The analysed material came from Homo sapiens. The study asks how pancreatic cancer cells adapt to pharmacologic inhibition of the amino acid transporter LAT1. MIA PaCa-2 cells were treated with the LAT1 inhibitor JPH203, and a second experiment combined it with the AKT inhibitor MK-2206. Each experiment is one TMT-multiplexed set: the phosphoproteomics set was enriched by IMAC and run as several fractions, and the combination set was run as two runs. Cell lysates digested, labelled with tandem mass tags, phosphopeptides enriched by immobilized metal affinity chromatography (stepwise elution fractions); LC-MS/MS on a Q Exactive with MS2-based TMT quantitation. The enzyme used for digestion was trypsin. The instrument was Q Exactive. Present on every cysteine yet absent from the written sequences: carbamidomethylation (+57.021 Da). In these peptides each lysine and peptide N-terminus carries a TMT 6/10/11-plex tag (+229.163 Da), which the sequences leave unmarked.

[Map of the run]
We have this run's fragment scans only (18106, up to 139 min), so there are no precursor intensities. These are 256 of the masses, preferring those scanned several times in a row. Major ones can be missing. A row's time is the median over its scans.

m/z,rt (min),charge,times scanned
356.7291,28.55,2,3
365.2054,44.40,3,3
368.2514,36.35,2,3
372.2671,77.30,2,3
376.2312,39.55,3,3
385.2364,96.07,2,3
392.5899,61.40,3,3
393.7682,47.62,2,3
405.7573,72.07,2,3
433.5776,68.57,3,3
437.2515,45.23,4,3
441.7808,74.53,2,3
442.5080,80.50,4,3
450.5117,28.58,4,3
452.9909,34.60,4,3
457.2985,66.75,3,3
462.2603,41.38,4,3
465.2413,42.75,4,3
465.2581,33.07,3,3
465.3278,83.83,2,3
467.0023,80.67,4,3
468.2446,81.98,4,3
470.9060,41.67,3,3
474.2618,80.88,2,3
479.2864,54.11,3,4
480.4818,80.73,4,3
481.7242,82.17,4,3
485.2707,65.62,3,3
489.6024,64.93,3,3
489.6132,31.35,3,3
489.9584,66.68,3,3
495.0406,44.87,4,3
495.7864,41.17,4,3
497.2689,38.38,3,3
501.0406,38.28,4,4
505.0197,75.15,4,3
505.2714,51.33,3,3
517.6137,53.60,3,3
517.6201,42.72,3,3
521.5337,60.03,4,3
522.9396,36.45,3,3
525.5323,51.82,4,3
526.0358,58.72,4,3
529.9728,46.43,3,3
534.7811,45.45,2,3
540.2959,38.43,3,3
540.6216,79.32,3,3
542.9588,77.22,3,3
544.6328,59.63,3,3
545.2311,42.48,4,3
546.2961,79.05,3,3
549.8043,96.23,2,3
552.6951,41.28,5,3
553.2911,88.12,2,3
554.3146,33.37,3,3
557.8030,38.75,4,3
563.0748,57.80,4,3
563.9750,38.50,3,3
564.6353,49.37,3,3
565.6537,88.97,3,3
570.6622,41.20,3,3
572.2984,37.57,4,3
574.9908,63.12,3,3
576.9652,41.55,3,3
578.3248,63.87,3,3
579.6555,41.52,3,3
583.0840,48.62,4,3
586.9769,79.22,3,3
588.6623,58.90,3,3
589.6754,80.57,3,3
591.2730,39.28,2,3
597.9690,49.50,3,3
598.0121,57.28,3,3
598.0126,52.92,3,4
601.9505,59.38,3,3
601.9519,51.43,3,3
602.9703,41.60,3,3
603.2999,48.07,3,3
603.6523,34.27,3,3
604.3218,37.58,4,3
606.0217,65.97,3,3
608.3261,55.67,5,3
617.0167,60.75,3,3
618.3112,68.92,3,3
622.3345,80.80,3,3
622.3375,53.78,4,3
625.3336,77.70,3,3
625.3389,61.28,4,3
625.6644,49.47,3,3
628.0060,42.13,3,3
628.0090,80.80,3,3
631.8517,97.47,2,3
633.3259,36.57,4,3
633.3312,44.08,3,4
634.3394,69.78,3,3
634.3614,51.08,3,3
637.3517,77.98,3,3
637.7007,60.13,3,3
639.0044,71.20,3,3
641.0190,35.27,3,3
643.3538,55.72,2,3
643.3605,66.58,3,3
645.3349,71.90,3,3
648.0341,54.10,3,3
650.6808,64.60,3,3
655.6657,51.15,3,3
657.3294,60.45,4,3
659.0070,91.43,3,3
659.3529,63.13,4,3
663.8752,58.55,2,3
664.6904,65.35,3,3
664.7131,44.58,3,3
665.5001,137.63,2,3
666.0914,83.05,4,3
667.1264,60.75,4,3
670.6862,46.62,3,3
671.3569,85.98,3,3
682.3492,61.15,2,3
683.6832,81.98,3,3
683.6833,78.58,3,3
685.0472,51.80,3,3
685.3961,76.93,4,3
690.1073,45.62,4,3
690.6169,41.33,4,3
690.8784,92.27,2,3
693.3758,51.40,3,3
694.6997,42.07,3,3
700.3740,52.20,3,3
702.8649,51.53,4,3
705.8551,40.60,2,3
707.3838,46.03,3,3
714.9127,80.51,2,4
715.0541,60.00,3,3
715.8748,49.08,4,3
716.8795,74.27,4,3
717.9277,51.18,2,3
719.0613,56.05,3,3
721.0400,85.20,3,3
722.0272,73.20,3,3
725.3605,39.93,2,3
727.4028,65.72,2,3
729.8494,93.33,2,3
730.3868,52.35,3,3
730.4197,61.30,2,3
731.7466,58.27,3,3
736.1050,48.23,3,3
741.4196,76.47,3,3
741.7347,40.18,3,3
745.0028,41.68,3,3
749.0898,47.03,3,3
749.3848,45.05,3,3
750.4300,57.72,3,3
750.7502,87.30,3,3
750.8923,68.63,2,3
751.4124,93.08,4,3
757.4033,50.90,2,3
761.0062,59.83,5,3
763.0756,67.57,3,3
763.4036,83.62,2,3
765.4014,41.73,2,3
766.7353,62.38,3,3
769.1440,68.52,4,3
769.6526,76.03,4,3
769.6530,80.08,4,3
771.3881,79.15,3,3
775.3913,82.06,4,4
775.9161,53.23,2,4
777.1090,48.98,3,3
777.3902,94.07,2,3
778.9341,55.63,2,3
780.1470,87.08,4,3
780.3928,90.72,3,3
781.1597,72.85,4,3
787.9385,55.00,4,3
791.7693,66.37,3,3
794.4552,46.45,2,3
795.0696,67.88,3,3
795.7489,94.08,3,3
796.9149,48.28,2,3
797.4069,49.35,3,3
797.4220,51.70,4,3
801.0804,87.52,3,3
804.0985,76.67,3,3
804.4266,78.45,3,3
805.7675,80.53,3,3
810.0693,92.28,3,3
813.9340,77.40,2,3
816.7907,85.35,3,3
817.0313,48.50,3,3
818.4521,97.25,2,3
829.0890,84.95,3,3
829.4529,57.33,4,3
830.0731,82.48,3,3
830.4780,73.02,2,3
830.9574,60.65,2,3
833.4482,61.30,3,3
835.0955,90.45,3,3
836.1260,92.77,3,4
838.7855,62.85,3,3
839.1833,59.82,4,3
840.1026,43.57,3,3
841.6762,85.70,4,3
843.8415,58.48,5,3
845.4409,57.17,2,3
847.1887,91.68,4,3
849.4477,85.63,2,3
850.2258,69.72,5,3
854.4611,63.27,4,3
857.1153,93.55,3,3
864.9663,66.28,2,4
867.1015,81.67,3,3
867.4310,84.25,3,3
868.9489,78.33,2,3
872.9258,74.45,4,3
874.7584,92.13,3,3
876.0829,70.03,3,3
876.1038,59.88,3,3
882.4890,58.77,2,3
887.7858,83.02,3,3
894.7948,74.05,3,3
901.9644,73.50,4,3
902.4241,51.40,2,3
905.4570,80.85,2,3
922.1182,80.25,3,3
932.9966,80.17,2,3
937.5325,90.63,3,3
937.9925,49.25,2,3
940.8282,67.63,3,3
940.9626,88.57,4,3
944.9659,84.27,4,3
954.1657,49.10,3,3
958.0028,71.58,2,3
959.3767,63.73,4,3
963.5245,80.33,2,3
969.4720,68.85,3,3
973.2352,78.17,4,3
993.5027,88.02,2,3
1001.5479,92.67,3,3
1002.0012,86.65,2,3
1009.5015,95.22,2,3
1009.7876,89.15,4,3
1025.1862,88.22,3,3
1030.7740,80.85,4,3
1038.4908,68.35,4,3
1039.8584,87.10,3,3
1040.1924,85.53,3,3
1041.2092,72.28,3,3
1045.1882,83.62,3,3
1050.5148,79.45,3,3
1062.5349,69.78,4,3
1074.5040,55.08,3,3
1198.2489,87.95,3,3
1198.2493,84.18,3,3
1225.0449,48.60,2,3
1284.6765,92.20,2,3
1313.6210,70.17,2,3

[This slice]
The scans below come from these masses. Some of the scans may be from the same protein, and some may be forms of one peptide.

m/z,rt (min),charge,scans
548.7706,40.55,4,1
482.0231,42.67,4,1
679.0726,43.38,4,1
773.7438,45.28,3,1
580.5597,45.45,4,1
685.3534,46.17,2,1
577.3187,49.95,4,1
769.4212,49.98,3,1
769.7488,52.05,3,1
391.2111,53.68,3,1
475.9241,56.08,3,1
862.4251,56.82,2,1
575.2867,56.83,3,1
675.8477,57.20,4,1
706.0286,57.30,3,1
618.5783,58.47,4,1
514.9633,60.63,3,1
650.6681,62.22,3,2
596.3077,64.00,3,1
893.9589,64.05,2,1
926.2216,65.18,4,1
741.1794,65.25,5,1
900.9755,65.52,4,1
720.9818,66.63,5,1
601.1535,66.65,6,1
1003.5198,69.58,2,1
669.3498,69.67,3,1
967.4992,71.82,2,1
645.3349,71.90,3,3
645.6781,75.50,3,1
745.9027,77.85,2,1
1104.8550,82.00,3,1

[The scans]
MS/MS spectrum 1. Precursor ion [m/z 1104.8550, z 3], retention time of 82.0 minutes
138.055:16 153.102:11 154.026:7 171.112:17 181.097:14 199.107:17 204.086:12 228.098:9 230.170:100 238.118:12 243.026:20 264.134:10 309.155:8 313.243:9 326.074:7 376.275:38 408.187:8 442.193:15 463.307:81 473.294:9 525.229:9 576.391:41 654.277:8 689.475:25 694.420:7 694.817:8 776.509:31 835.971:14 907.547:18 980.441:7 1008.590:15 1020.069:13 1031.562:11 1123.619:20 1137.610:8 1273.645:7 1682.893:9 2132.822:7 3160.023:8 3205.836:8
Peptide call: none found

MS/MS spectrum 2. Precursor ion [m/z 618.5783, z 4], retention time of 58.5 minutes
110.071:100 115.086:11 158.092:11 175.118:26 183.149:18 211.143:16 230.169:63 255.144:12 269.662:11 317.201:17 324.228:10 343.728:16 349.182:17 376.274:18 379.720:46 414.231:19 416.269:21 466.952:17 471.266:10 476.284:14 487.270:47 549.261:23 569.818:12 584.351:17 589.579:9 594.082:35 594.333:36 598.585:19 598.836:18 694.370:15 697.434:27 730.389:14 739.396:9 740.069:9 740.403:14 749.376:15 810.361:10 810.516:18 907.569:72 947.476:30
Peptide call: LSRGDS[Phospho]LKEPTSIAESSR
Probability correct: 85%
Annotated peaks:
y(1)-NH3	158.092
y(1)	175.118
intact tag	230.169
y(3)	349.182
b(5)++	379.720
b(6)-H3PO4++	414.231
y(5)	549.261
p-H3PO4++++	594.082
p-H3PO4++++ isotope	594.333
y(7)	749.376
y(9)	947.476

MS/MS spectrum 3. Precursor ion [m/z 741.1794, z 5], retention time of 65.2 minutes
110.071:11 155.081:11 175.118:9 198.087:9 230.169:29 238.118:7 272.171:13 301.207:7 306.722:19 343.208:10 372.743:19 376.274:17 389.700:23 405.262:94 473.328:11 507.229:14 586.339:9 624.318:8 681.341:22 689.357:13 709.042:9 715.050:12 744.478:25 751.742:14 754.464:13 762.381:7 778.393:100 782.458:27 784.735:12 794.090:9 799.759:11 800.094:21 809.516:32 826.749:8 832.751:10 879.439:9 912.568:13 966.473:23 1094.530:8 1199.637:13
Peptide call: LLRQS[Phospho]PPLPGREEEPGLGDSGIQSTPGSGHAPR
Probability correct: 90%
Annotated peaks:
imm H	110.071
int(PG)	155.081
y(1)	175.118
intact tag	230.169
y(2)	272.171
b(3)++	306.722
y(3)	343.208
y(8)++	389.700
b(5)-H3PO4++	405.262
int(PGSGHA)	507.229
y(6)	624.318
y(7)	681.341
b(16)+++	689.357
y(8)	778.393
b(5)-H3PO4	809.516
y(9)	879.439
y(10)	966.473
y(11)	1094.530

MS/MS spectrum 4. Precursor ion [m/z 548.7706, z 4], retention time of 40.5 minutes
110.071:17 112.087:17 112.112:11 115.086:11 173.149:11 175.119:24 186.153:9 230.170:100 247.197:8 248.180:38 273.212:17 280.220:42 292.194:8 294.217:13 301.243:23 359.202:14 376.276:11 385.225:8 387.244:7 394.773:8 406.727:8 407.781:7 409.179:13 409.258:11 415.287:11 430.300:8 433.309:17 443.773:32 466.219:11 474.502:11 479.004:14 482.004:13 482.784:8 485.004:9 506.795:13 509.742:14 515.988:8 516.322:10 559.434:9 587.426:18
Peptide call: unknown

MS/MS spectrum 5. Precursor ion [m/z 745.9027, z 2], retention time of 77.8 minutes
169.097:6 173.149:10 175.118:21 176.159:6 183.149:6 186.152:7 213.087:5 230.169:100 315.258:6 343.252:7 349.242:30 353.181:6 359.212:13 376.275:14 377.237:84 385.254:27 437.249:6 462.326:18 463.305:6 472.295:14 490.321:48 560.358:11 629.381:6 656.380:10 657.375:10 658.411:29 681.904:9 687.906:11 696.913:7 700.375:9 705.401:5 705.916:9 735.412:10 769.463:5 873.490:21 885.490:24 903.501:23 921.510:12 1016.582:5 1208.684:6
Peptide call: FIPAPPSS[Phospho]PLR
Probability correct: 50%
Other possibilities: FIPAPPS[Phospho]SPLR (prob. 50%)
Annotated peaks (top candidate):
int(PA)	169.097
y(1)	175.118
intact tag	230.169
a(1)	349.242
int(APPS)	353.181
b(1)	377.237
y(3)	385.254
a(2)	462.326
b(2)	490.321
b(4)	658.411
p-H3PO4++	696.913
y(7)-H3PO4	735.412
y(9)-H3PO4	903.501
y(10)-H3PO4	1016.582

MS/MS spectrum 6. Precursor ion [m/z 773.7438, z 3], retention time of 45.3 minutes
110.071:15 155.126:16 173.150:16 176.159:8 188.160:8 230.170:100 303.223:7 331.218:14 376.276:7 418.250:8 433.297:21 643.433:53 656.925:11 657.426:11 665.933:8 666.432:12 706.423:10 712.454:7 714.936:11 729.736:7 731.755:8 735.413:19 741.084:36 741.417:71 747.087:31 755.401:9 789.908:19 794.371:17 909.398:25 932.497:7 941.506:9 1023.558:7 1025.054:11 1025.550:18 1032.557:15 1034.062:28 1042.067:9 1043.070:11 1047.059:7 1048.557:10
Peptide call: TSSSSDDSKRS[Phospho]PLGK
Probability correct: 98%
Annotated peaks:
intact tag	230.170
a(1)	303.223
b(1)	331.218
y(1)	376.276
b(2)	418.250
y(2)	433.297
y(4)	643.433
y(8)-H3PO4++	656.925
y(8)-H3PO4++ isotope	657.426
y(5)-H3PO4	712.454
p-H3PO4+++	741.084
p-H3PO4+++ isotope	741.417
b(10)++	755.401
b(11)-H3PO4++	789.908
b(6)	794.371
b(7)	909.398

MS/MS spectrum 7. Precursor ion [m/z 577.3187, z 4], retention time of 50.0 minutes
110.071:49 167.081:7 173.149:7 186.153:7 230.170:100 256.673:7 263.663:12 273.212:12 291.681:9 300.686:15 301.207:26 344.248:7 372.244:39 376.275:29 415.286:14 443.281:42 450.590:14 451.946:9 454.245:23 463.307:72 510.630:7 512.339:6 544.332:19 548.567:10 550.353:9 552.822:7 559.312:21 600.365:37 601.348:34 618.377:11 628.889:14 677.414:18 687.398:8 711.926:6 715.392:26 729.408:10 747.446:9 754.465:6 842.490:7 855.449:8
Peptide call: AAATGNAS[Phospho]PGKLEHSK
Probability correct: 99%
Annotated peaks:
imm H	110.071
intact tag	230.170
a(1)	273.212
y(3)-H2O++	291.681
y(3)++	300.686
b(1)	301.207
a(2)	344.248
b(2)	372.244
y(1)	376.275
a(3)	415.286
b(3)	443.281
y(8)+++	451.946
y(2)	463.307
int(PGK)	512.339
b(4)	544.332
p-H3PO4++++	552.822
y(3)	600.365
b(5)	601.348
y(7)++	628.889
y(8)++	677.414
a(6)	687.398
y(9)-H3PO4++	711.926
b(6)	715.392
y(4)	729.408
y(10)-H3PO4++	747.446
int(PGKLE)	754.465
y(5)	842.490
b(8)-H3PO4	855.449

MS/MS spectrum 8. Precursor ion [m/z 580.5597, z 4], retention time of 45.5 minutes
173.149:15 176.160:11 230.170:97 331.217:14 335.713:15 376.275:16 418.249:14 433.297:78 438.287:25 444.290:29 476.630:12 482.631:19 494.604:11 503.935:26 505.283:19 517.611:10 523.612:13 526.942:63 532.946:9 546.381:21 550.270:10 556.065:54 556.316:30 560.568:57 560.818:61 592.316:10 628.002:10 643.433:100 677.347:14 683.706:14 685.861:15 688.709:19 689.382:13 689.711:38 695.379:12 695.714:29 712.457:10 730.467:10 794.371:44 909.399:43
Same neutral mass as scan 6, in a different charge state and at about the same time. Shared peaks include that scan's b(1), b(2), b(6), b(7), y(1), y(2) and y(4).
Peptide call: TSSSSDDSKRS[Phospho]PLGK
Probability correct: 80%
Other possibilities: TSSSSDDS[Phospho]KRSPLGK (prob. 15%)
Annotated peaks (top candidate):
intact tag	230.170
b(1)	331.217
y(1)	376.275
b(2)	418.249
y(2)	433.297
b(10)+++	503.935
b(3)	505.283
y(3)	546.381
p-H3PO4++++	556.065
p-H3PO4++++ isotope	556.316
b(4)	592.316
y(4)	643.433
b(9)++	677.347
y(5)-H3PO4	712.457
b(6)	794.371
b(7)	909.399

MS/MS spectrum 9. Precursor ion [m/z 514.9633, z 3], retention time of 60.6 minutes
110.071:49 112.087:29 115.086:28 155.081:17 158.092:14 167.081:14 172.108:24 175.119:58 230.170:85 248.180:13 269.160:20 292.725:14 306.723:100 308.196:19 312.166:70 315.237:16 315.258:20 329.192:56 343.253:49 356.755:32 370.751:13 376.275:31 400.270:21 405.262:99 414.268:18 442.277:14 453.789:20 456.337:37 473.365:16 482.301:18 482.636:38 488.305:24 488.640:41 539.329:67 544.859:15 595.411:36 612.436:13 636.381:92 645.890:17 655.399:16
Peptide call: LLRQS[Phospho]PPLPGR
Probability correct: 99%
Annotated peaks:
imm R-NH3	112.087
int(PG)	155.081
y(1)-NH3	158.092
y(1)	175.119
intact tag	230.170
b(3)++	306.723
int(PPL)	308.196
y(3)-NH3	312.166
a(1)	315.258
y(3)	329.192
b(1)	343.253
b(4)++	370.751
b(5)-H3PO4++	405.262
y(4)	442.277
b(6)-H3PO4++	453.789
b(2)	456.337
p-H3PO4+++	482.301
y(5)	539.329
b(3)-NH3	595.411
b(3)	612.436
y(6)	636.381

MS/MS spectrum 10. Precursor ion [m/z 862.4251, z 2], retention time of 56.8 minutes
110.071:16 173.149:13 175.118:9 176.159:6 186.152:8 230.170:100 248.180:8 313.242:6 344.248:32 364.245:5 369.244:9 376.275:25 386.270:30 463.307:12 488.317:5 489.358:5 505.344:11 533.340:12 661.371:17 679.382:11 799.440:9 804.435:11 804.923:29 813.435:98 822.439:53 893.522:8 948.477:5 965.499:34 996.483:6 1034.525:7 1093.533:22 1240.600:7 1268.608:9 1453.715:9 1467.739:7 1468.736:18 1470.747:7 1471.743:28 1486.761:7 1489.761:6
Peptide call: RFPGYDS[Phospho]ESK
Probability correct: 99%
Annotated peaks:
intact tag	230.170
y(1)	376.275
b(1)	386.270
y(2)	463.307
a(2)	505.344
b(2)	533.340
y(4)-H3PO4	661.371
p-H3PO4++	813.435
b(6)-NH3	948.477
b(6)	965.499
y(7)-H3PO4	996.483
b(7)-H3PO4	1034.525
y(8)-H3PO4	1093.533
y(9)-H3PO4	1240.600

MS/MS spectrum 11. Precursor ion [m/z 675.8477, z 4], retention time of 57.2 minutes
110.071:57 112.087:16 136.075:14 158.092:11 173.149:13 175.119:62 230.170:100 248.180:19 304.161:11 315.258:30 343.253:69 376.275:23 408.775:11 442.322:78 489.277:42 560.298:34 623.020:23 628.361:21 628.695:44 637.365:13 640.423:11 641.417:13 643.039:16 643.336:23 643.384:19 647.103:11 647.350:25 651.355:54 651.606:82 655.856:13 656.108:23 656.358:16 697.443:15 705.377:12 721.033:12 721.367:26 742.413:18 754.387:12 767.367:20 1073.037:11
Peptide call: LVPTGPTHREPS[Phospho]PVRYDNLSR
Probability correct: 90%
Annotated peaks:
imm H	110.071
imm R-NH3	112.087
imm Y	136.075
y(1)-NH3	158.092
y(1)	175.119
intact tag	230.170
a(1)	315.258
b(1)	343.253
b(2)	442.322
y(4)	489.277
y(9)++	560.298
b(4)	640.423
y(11)-H3PO4++	643.336
p-H3PO4++++	651.355
p-H3PO4++++ isotope	651.606
b(5)	697.443
b(12)-H3PO4++	742.413
y(6)	767.367

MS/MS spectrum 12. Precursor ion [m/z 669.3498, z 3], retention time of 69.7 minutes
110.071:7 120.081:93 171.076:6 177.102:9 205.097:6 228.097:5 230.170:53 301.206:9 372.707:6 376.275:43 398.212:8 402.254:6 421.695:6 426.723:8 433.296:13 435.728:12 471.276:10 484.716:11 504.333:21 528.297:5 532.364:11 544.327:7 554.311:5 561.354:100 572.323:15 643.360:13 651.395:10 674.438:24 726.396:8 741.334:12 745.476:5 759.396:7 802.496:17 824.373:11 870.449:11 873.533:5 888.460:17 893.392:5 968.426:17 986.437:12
Peptide call: ATS[Phospho]TATSGFAGAIGQK
Probability correct: 75%
Other possibilities: ATST[Phospho]ATSGFAGAIGQK (prob. 20%)
Annotated peaks (top candidate):
imm F	120.081
int(GF-CO)	177.102
int(GF)	205.097
intact tag	230.170
b(1)	301.206
y(1)	376.275
b(2)	402.254
b(3)-H3PO4	471.276
y(2)	504.333
y(3)-NH3	544.327
y(3)	561.354
b(4)-H3PO4	572.323
b(5)-H3PO4	643.360
y(4)	674.438
b(5)	741.334
y(5)	745.476
y(6)	802.496
b(6)-H2O	824.373
y(7)	873.533
b(8)-H3PO4	888.460
b(8)-H2O	968.426
b(8)	986.437

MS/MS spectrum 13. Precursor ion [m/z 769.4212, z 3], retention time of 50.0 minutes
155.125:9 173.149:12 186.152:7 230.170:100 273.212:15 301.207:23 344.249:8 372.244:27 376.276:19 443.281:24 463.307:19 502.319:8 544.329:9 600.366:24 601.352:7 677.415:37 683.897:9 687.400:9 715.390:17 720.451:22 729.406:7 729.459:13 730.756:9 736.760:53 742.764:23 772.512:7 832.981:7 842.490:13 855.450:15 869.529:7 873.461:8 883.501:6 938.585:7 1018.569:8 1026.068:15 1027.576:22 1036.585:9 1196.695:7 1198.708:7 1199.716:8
Same neutral mass as scan 7, at another charge and at about the same time. The peaks in common include that scan's b(5), b(6), y(1), y(2), y(3), y(4), y(5) and y(8)++.
Peptide call: AAATGNAS[Phospho]PGKLEHSK
Probability correct: 99%
Annotated peaks:
intact tag	230.170
a(1)	273.212
b(1)	301.207
a(2)	344.249
b(2)	372.244
y(1)	376.276
b(3)	443.281
y(2)	463.307
b(4)	544.329
y(3)	600.366
b(5)	601.352
y(8)++	677.415
b(11)-H3PO4++	683.897
a(6)	687.400
b(6)	715.390
y(4)	729.406
p-H3PO4+++	736.760
y(12)-H3PO4++	832.981
y(5)	842.490
b(8)-H3PO4	855.450
y(13)-H3PO4++	883.501

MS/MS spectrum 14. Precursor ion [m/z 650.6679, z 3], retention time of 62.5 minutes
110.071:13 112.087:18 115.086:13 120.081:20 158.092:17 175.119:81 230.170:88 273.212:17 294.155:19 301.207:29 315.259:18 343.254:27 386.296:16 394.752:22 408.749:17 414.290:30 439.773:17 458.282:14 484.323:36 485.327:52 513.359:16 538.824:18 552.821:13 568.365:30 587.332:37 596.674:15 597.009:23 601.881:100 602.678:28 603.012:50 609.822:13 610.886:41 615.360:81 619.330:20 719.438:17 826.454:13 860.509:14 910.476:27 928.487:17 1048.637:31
Peptide call: ALAM[Oxidation]PGRPES[Phospho]PPVFR
Probability correct: 90%
Annotated peaks:
imm R-NH3	112.087
imm F	120.081
y(1)-NH3	158.092
y(1)	175.119
intact tag	230.170
a(1)	273.212
b(1)	301.207
a(2)	386.296
b(2)	414.290
b(3)	485.327
b(4)-CH4SO	568.365
y(5)	615.360
b(10)-H3PO4++	619.330
y(8)-H3PO4	910.476

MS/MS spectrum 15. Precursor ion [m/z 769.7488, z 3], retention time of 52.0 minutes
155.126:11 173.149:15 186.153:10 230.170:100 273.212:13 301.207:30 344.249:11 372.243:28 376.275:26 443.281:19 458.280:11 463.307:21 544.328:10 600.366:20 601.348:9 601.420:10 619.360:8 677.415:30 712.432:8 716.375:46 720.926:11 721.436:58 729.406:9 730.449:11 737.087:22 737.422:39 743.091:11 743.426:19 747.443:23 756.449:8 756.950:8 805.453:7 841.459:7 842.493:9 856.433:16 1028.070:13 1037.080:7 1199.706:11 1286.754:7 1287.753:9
Peptide call: AAATGNAS[Phospho]PGKLEHSK isolated at M+1
Probability correct: 70%
Other possibilities: AAAT[Phospho]GN[Deamidated]ASPGKLEHSK (prob. 25%)
Annotated peaks (top candidate):
intact tag	230.170
a(1)	273.212
b(1)	301.207
a(2)	344.249
b(2)	372.243
y(1)	376.275
b(3)	443.281
y(2)	463.307
b(4)	544.328
y(3)	600.366
b(5)	601.348
y(8)++	677.415
y(4)	729.406
y(10)-H3PO4++	747.443
y(5)	842.493

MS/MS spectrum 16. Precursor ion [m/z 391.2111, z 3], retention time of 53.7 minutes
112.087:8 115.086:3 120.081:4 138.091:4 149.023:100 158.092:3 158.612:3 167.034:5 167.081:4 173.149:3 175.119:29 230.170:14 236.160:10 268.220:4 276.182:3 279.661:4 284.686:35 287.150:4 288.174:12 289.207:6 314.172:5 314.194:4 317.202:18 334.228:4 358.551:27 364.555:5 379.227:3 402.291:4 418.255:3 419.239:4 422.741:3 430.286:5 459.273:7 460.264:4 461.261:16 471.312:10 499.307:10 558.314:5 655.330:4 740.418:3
Peptide call: SLS[Phospho]PFRR
Probability correct: 99%
Annotated peaks:
imm R-NH3	112.087
imm F	120.081
y(1)-NH3	158.092
y(1)	175.119
intact tag	230.170
y(4)-NH3++	279.661
y(4)++	288.174
a(1)	289.207
y(2)-NH3	314.194
b(1)	317.202
p-H3PO4+++	358.551
y(6)-H3PO4++	379.227
a(2)	402.291
b(2)	430.286
y(3)-NH3	461.261
b(3)-H3PO4	499.307
y(4)-NH3	558.314

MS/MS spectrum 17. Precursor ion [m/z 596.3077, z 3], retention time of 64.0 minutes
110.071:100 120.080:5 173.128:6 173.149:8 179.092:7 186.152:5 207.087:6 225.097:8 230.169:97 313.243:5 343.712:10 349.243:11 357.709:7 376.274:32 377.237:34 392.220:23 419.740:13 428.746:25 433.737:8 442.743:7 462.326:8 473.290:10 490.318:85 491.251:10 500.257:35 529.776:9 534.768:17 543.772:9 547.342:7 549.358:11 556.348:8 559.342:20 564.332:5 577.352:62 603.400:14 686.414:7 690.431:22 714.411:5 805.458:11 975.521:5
Peptide call: FLSHS[Phospho]TDSLNK
Probability correct: 90%
Other possibilities: FLSHST[Phospho]DSLNK (prob. 5%)
Annotated peaks (top candidate):
imm H	110.071
imm F	120.080
int(SH-H2O)	207.087
int(SH)	225.097
intact tag	230.169
a(1)	349.243
b(4)++	357.709
y(1)	376.274
b(1)	377.237
b(5)-H3PO4++	392.220
b(6)-H3PO4++	442.743
a(2)	462.326
y(2)-NH3	473.290
b(2)	490.318
b(7)-H3PO4++	500.257
b(8)-H3PO4++	543.772
a(3)	549.358
b(3)-H2O	559.342
b(3)	577.352
y(3)	603.400
a(4)	686.414
y(4)	690.431
b(4)	714.411
y(5)	805.458
y(7)-H3PO4	975.521

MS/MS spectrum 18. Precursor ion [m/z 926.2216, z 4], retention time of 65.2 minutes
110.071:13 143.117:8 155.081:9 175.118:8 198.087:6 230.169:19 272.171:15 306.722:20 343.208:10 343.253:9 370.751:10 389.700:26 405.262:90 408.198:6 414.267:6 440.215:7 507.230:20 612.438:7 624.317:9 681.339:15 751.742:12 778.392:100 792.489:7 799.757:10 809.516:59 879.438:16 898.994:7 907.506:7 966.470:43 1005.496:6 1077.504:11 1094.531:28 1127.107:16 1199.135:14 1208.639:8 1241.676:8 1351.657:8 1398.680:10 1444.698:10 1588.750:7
The same neutral mass as scan 3, in a different charge state and at about the same time. Shared peaks include that scan's y(3), y(6), y(7), y(8), y(8)++, y(9), y(10) and y(11).
Peptide call: LLRQS[Phospho]PPLPGREEEPGLGDSGIQSTPGSGHAPR
Probability correct: 90%
Annotated peaks:
imm H	110.071
int(PG)	155.081
y(1)	175.118
intact tag	230.169
y(2)	272.171
b(3)++	306.722
y(3)	343.208
b(1)	343.253
b(4)++	370.751
y(8)++	389.700
b(5)-H3PO4++	405.262
int(PGLGD)	440.215
int(PGSGHA)	507.230
b(3)	612.438
y(6)	624.317
y(7)	681.339
y(8)	778.392
b(5)-H3PO4	809.516
y(9)	879.438
y(10)	966.470
y(11)-NH3	1077.504
y(11)	1094.531
b(19)-H3PO4++	1127.107
b(21)-H3PO4++	1199.135
y(14)	1351.657

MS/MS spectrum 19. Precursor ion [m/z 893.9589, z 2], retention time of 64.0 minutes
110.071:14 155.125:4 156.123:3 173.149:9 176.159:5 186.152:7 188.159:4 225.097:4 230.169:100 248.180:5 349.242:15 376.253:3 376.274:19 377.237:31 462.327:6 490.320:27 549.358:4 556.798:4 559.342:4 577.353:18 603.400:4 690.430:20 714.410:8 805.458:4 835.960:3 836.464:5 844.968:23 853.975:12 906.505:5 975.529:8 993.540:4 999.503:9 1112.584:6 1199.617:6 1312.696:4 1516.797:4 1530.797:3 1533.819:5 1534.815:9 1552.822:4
The same neutral mass as scan 17, in a different charge state and at about the same time. Shared peaks include that scan's b(1), b(2), b(3), b(4), y(1), y(3), y(4) and y(5).
Peptide call: FLSHS[Phospho]TDSLNK
Probability correct: 98%
Annotated peaks:
imm H	110.071
int(SH)	225.097
intact tag	230.169
a(1)	349.242
y(1)	376.274
b(1)	377.237
a(2)	462.327
b(2)	490.320
a(3)	549.358
y(8)-H3PO4++	556.798
b(3)-H2O	559.342
b(3)	577.353
y(3)	603.400
y(4)	690.430
b(4)	714.410
y(5)	805.458
p-H3PO4++	844.968
y(6)	906.505
y(7)-H3PO4	975.529
b(7)-H3PO4	999.503
y(8)-H3PO4	1112.584
b(9)-H3PO4	1199.617
y(10)-H3PO4	1312.696

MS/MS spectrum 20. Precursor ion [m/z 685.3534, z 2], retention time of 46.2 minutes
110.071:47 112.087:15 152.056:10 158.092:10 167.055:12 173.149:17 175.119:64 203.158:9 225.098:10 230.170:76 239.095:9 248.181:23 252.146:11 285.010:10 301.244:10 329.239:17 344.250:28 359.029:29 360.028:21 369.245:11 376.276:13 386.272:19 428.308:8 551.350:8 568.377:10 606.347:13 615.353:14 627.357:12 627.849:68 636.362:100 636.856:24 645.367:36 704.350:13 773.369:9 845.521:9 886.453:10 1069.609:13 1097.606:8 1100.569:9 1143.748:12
Peptide call: RIS[Phospho]FSASHR
Probability correct: 95%
Annotated peaks:
imm H	110.071
imm R-NH3	112.087
y(1)-NH3	158.092
y(1)	175.119
intact tag	230.170
b(1)	386.272
b(3)-H3PO4	568.377
p-H3PO4++	636.362
y(6)	704.350
y(7)-H3PO4	773.369
y(8)-H3PO4	886.453
b(8)-H3PO4	1097.606

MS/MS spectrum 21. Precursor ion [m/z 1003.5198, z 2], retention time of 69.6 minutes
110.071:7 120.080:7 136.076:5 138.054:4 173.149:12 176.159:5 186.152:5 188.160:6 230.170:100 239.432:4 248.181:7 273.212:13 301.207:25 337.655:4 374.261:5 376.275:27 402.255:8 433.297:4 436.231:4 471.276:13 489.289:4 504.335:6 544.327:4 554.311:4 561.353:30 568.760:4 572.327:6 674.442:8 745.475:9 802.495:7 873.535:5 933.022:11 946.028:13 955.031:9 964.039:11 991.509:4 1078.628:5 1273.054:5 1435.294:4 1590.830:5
Peptide call: ATST[Phospho]ATSGFAGAIGQK
Probability correct: 40%
Other possibilities: ATS[Phospho]TATSGFAGAIGQK (prob. 30%); ATSTAT[Phospho]SGFAGAIGQK (prob. 15%); ATSTATS[Phospho]GFAGAIGQK (prob. 15%)
Annotated peaks (top candidate):
imm F	120.080
intact tag	230.170
a(1)	273.212
b(1)	301.207
a(2)	374.261
y(1)	376.275
b(2)	402.255
b(3)-H2O	471.276
b(3)	489.289
y(2)	504.335
y(3)-NH3	544.327
y(3)	561.353
b(4)-H3PO4	572.327
y(4)	674.442
y(5)	745.475
y(6)	802.495
y(7)	873.535

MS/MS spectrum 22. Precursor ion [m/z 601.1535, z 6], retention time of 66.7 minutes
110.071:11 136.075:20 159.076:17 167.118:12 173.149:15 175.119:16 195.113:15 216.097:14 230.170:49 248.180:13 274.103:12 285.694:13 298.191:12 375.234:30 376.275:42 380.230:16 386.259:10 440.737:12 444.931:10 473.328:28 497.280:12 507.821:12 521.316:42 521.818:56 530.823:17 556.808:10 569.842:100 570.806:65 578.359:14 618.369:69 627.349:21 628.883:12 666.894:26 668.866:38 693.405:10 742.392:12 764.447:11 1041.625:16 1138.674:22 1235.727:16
Peptide call: SKGS[Phospho]LEITESQSADAEPPPPPKPDLSR isolated at M+1
Probability correct: 55%
Other possibilities: S[Phospho]KGSLEITESQSADAEPPPPPKPDLSR isolated at M+1 (prob. 30%)
Annotated peaks (top candidate):
int(SA)	159.076
int(PP-CO)	167.118
y(1)	175.119
int(PP)	195.113
int(SQ)	216.097
intact tag	230.170
int(SAD)	274.103
y(3)	375.234
y(8)+++	380.230
b(4)-H2O++	440.737
y(10)+++	444.931
b(5)-H2O++	497.280
y(7)++	521.316
b(6)-H3PO4++	521.818
y(8)++	569.842
b(6)++	570.806
b(7)-H3PO4++	578.359
y(9)++	618.369
b(7)++	627.349
b(8)-H3PO4++	628.883
y(10)++	666.894
b(8)-H2O++	668.866
b(9)-H3PO4++	693.405
b(9)++	742.392
int(PPKPD)	764.447
y(7)	1041.625
y(8)	1138.674
y(9)	1235.727

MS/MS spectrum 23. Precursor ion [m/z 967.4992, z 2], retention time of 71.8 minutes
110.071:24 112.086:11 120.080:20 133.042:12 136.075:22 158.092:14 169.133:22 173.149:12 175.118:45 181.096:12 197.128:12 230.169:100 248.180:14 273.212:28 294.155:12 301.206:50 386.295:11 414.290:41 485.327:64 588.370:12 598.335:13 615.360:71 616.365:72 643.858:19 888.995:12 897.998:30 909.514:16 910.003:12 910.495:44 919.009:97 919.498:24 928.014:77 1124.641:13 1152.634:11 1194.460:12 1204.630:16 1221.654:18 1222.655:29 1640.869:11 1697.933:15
Compared with scan 14, this peptide measures about 16.00 Da lighter. Recurring here: that scan's b(1), b(2), b(3), y(1) and y(5).
Peptide call: ALAMPGRPES[Phospho]PPVFR
Probability correct: 99%
Annotated peaks:
imm R-NH3	112.086
imm F	120.080
y(1)-NH3	158.092
int(PV-CO)	169.133
y(1)	175.118
int(PV)	197.128
intact tag	230.169
a(1)	273.212
b(1)	301.206
a(2)	386.295
b(2)	414.290
b(3)	485.327
a(4)	588.370
y(5)-NH3	598.335
y(5)	615.360
b(4)	616.365
b(7)-NH3	909.514
a(9)	1124.641
b(9)	1152.634
b(10)-H3PO4	1221.654

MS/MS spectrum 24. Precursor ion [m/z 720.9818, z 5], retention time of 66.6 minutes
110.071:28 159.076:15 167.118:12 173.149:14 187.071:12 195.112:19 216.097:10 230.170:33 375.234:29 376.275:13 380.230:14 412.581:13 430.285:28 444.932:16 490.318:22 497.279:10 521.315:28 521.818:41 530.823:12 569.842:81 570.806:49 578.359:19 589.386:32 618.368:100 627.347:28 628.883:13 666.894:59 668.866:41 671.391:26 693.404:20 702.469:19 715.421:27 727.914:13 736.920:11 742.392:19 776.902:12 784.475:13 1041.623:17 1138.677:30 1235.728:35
Peptide call: SKGS[Phospho]LEITESQSADAEPPPPPKPDLSR
Probability correct: 50%
Other possibilities: S[Phospho]KGSLEITESQSADAEPPPPPKPDLSR (prob. 40%)
Annotated peaks (top candidate):
int(SA)	159.076
int(PP-CO)	167.118
int(AD)	187.071
int(PP)	195.112
int(SQ)	216.097
intact tag	230.170
y(3)	375.234
y(8)+++	380.230
y(9)+++	412.581
y(10)+++	444.932
b(5)-H2O++	497.279
y(7)++	521.315
b(6)-H3PO4++	521.818
y(8)++	569.842
b(6)++	570.806
b(7)-H3PO4++	578.359
y(9)++	618.368
b(7)++	627.347
b(8)-H3PO4++	628.883
y(10)++	666.894
b(8)-H2O++	668.866
b(9)-H3PO4++	693.404
y(11)++	715.421
b(10)-H3PO4++	736.920
b(9)++	742.392
b(10)-H2O++	776.902
y(7)	1041.623
y(8)	1138.677
y(9)	1235.728

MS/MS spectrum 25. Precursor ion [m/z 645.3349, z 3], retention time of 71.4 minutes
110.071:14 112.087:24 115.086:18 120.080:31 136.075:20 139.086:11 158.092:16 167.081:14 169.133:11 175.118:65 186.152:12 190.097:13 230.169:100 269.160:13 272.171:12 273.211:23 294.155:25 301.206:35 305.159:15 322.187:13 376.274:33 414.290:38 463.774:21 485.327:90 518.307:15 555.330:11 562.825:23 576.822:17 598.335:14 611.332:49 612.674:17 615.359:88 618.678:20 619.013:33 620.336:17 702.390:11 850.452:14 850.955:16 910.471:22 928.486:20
Same neutral mass as scan 23, in a different charge state and at about the same time. Recurring here: scan 23's b(1), b(2), b(3), y(1) and y(5).
Peptide call: ALAMPGRPES[Phospho]PPVFR
Probability correct: 99%
Annotated peaks:
imm R-NH3	112.087
imm F	120.080
y(1)-NH3	158.092
y(1)	175.118
intact tag	230.169
a(1)	273.211
b(1)	301.206
y(2)-NH3	305.159
y(2)	322.187
b(2)	414.290
b(7)++	463.774
b(3)	485.327
y(4)	518.307
b(9)++	576.822
y(5)-NH3	598.335
b(10)-H3PO4++	611.332
p-H3PO4+++	612.674
y(5)	615.359
y(8)-H3PO4	910.471

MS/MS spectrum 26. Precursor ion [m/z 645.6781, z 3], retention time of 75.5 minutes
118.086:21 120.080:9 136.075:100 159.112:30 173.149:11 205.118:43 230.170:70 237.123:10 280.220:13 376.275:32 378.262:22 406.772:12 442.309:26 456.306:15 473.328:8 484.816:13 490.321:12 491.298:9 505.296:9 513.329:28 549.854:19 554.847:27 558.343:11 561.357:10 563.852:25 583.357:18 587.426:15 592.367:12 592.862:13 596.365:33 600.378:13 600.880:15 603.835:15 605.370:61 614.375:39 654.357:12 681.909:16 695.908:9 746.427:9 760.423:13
Peptide call: KVS[Phospho]GVGGTTYEISV
Probability correct: 99%
Annotated peaks:
y(1)	118.086
imm Y	136.075
y(2)	205.118
intact tag	230.170
b(3)-H3PO4++	378.262
b(4)-H3PO4++	406.772
b(5)-H3PO4++	456.306
b(6)-H3PO4++	484.816
b(5)++	505.296
b(7)-H3PO4++	513.329
b(8)-H3PO4++	563.852
b(1)	587.426
b(8)-H2O++	603.835
b(9)-H3PO4++	614.375
b(9)-H2O++	654.357
b(10)-H3PO4++	695.908
b(11)-H3PO4++	760.423

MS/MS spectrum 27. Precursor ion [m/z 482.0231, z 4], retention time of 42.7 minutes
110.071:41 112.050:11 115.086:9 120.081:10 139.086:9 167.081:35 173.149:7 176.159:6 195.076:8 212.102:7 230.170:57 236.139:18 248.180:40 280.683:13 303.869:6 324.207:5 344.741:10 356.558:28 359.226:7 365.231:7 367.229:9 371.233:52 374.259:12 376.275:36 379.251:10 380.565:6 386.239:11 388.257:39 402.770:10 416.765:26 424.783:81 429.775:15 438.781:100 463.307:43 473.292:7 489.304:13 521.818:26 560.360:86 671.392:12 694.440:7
Peptide call: KTST[Phospho]PSPQPSK
Probability correct: 60%
Other possibilities: KTS[Phospho]TPSPQPSK (prob. 20%); KTSTPS[Phospho]PQPSK (prob. 15%)
Annotated peaks (top candidate):
intact tag	230.170
y(3)++	280.683
b(2)++	344.741
y(1)	376.275
b(3)-H2O++	379.251
b(3)++	388.257
b(4)-H3PO4++	429.775
y(2)	463.307
b(6)-H3PO4++	521.818
y(3)	560.360
y(4)-NH3	671.392

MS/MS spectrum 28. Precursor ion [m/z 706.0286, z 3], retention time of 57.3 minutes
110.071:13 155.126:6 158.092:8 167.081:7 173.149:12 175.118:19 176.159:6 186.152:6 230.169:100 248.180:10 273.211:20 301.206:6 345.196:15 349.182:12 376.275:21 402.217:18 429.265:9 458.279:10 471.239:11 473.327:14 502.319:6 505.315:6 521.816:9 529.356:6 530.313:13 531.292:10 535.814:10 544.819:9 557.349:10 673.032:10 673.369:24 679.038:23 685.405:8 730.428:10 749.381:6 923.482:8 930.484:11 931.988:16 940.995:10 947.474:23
Peptide call: GDS[Phospho]LKEPTSIAESSR isolated at M+1
Probability correct: 80%
Annotated peaks:
y(1)-NH3	158.092
y(1)	175.118
intact tag	230.169
y(3)	349.182
b(2)	402.217
b(3)-H3PO4	471.239
b(6)-H3PO4++	535.814
p-H3PO4+++	673.032
p-H3PO4+++ isotope	673.369
int(KEPT)	685.405
y(7)	749.381
y(9)	947.474

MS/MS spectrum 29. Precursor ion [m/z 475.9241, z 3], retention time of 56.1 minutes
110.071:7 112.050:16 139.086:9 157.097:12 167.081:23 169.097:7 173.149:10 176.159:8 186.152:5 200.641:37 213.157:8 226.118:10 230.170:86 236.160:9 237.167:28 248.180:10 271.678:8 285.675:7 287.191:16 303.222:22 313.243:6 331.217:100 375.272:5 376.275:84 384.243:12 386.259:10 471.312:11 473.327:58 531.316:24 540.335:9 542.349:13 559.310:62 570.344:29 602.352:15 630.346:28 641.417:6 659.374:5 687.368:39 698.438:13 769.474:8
Peptide call: TPMAGVS[Phospho]PK
Probability correct: 99%
Annotated peaks:
int(GV)	157.097
intact tag	230.170
y(2)++	237.167
y(3)-H3PO4++	271.678
a(1)	303.222
b(1)	331.217
y(1)	376.275
y(2)	473.327
a(3)	531.316
y(3)-H3PO4	542.349
b(3)	559.310
a(4)	602.352
b(4)	630.346
y(4)-H3PO4	641.417
a(5)	659.374
b(5)	687.368
y(5)-H3PO4	698.438
y(6)-H3PO4	769.474

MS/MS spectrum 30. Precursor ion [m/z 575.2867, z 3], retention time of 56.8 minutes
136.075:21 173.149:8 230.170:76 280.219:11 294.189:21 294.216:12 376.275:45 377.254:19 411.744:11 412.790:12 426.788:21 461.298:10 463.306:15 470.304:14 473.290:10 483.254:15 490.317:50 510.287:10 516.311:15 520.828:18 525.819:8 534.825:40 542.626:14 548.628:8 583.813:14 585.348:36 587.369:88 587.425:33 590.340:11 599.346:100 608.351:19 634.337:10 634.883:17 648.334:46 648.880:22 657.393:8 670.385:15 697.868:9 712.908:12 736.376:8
Peptide call: RFPGYDS[Phospho]ESK
Probability correct: 75%
Other possibilities: RFPGY[Phospho]DSESK (prob. 10%)
Annotated peaks (top candidate):
imm Y	136.075
intact tag	230.170
y(1)	376.275
y(2)	463.306
b(6)++	483.254
b(2)-NH3	516.311
p-H3PO4+++	542.626
b(4)-NH3	670.385

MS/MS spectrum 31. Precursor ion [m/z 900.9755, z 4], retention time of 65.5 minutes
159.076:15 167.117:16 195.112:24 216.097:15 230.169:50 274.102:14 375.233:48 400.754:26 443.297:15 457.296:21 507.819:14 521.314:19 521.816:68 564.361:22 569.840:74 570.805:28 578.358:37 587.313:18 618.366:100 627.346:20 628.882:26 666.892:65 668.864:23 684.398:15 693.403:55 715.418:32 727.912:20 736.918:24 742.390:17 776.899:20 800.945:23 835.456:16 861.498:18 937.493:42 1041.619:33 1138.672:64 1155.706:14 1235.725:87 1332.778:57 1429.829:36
Peptide call: S[Phospho]KGSLEITESQSADAEPPPPPKPDLSR
Probability correct: 75%
Other possibilities: SKGS[Phospho]LEITESQSADAEPPPPPKPDLSR (prob. 20%)
Annotated peaks (top candidate):
int(SA)	159.076
int(PP-CO)	167.117
int(PP)	195.112
int(SQ)	216.097
intact tag	230.169
int(SAD)	274.102
y(3)	375.233
b(4)-H3PO4++	400.754
b(5)-H3PO4++	457.296
y(7)++	521.314
b(6)-H3PO4++	521.816
y(8)++	569.840
b(6)++	570.805
b(7)-H3PO4++	578.358
y(5)	587.313
y(9)++	618.366
b(7)++	627.346
b(8)-H3PO4++	628.882
y(10)++	666.892
b(8)-H2O++	668.864
b(9)-H3PO4++	693.403
y(11)++	715.418
b(10)-H3PO4++	736.918
b(9)++	742.390
b(10)-H2O++	776.899
b(11)-H3PO4++	800.945
int(PPPKPD)	861.498
b(14)-H3PO4++	937.493
y(7)	1041.619
y(8)	1138.672
b(7)-H3PO4	1155.706
y(9)	1235.725
y(10)	1332.778
y(11)	1429.829

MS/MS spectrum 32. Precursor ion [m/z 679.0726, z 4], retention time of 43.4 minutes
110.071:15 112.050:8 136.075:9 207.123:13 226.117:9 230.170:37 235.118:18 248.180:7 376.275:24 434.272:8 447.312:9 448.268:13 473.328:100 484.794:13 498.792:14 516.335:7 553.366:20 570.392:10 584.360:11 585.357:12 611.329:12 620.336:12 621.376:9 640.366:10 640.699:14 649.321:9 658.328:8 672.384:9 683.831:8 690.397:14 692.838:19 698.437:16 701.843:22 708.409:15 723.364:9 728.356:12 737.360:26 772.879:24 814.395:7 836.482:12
Peptide call: YRPGYSSSSTSAAM[Oxidation]PHS[Phospho]SSAK
Probability correct: 50%
Other possibilities: YRPGYSSSSTSAAM[Oxidation]PHSSS[Phospho]AK (prob. 10%); YRPGYSSSSTS[Phospho]AAM[Oxidation]PHSSSAK (prob. 5%)
Annotated peaks (top candidate):
imm H	110.071
imm Y	136.075
intact tag	230.170
y(1)	376.275
y(2)	447.312
y(3)-H2O	516.335
y(4)	621.376
b(10)-H2O++	649.321
b(10)++	658.328
y(5)-H3PO4	690.397
b(11)-H2O++	692.838
b(11)++	701.843
b(12)-H2O++	728.356
b(12)++	737.360
b(13)++	772.879

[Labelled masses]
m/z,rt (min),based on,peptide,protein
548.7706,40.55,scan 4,unlabelled,-
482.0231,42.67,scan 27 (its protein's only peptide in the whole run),KTST[Phospho]PSPQPSK (site uncertain),SMC5 (rests on one peptide)
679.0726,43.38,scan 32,YRPGYSSSSTSAAM[Oxidation]PHS[Phospho]SSAK (uncertain),"ZDHHC5, if the peptide is right"
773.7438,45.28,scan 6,TSSSSDDSKRS[Phospho]PLGK,ZDHHC5
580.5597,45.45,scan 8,TSSSSDDSKRS[Phospho]PLGK (site uncertain),ZDHHC5
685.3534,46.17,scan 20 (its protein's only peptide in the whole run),RIS[Phospho]FSASHR,PTS (rests on one peptide)
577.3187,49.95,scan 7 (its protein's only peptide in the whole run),AAATGNAS[Phospho]PGKLEHSK,KDM1B (rests on one peptide)
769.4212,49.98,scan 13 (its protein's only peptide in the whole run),AAATGNAS[Phospho]PGKLEHSK,KDM1B (rests on one peptide)
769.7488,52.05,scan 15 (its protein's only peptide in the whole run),AAATGNAS[Phospho]PGKLEHSK isolated at M+1 (modification uncertain),KDM1B (rests on one peptide)
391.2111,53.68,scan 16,SLS[Phospho]PFRR,AKAP13
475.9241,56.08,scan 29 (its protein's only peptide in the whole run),TPMAGVS[Phospho]PK,ZNF814 (or a close relative) (rests on one peptide)
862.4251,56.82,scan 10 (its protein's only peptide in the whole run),RFPGYDS[Phospho]ESK,RPL5 (rests on one peptide)
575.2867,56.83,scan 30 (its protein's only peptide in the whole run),RFPGYDS[Phospho]ESK (site uncertain),RPL5 (rests on one peptide)
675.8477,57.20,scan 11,LVPTGPTHREPS[Phospho]PVRYDNLSR,ZDHHC5
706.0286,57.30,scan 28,GDS[Phospho]LKEPTSIAESSR isolated at M+1 (uncertain),"ZDHHC5, if the peptide is right"
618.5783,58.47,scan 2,LSRGDS[Phospho]LKEPTSIAESSR,ZDHHC5
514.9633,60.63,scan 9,LLRQS[Phospho]PPLPGR,ZDHHC5
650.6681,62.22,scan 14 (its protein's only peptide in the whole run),ALAM[Oxidation]PGRPES[Phospho]PPVFR,KANK2 (rests on one peptide)
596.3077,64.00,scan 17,FLSHS[Phospho]TDSLNK (site uncertain),AKAP13
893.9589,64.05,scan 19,FLSHS[Phospho]TDSLNK,AKAP13
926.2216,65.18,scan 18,LLRQS[Phospho]PPLPGREEEPGLGDSGIQSTPGSGHAPR,ZDHHC5
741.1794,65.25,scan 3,LLRQS[Phospho]PPLPGREEEPGLGDSGIQSTPGSGHAPR,ZDHHC5
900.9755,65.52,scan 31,S[Phospho]KGSLEITESQSADAEPPPPPKPDLSR (site uncertain),ZDHHC5
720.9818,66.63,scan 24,SKGS[Phospho]LEITESQSADAEPPPPPKPDLSR (site uncertain),ZDHHC5
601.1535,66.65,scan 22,SKGS[Phospho]LEITESQSADAEPPPPPKPDLSR isolated at M+1 (site uncertain),ZDHHC5
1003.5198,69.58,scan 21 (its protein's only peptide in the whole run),ATST[Phospho]ATSGFAGAIGQK (site uncertain),HSD17B4 (rests on one peptide)
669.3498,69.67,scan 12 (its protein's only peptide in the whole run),ATS[Phospho]TATSGFAGAIGQK (site uncertain),HSD17B4 (rests on one peptide)
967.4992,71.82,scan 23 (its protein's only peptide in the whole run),ALAMPGRPES[Phospho]PPVFR,KANK2 (rests on one peptide)
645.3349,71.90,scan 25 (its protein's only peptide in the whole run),ALAMPGRPES[Phospho]PPVFR,KANK2 (rests on one peptide)
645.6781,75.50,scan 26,KVS[Phospho]GVGGTTYEISV,ZDHHC5 (or a close relative)
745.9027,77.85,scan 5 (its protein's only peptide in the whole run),FIPAPPSS[Phospho]PLR (site uncertain),CNOT10 (rests on one peptide)
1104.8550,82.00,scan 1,unlabelled,-

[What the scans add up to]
- Scans 2, 3, 6, 8, 9, 11, 18, 22, 24, 26 and 31: 7 peptides of Palmitoyltransferase ZDHHC5 (ZDHHC5, Q9C0B5). These scans cover residues 296-322, 375-392, 518-538, 550-597 and 702-715 of its 715 residues. 1 of the peptides could also come from a close relative. Scans 28 and 32 may belong here too.
- Scans 16, 17 and 19: 2 peptides of A-kinase anchor protein 13 (AKAP13, Q12802). These scans cover residues 1557-1563 and 1925-1935 of its 2813 residues.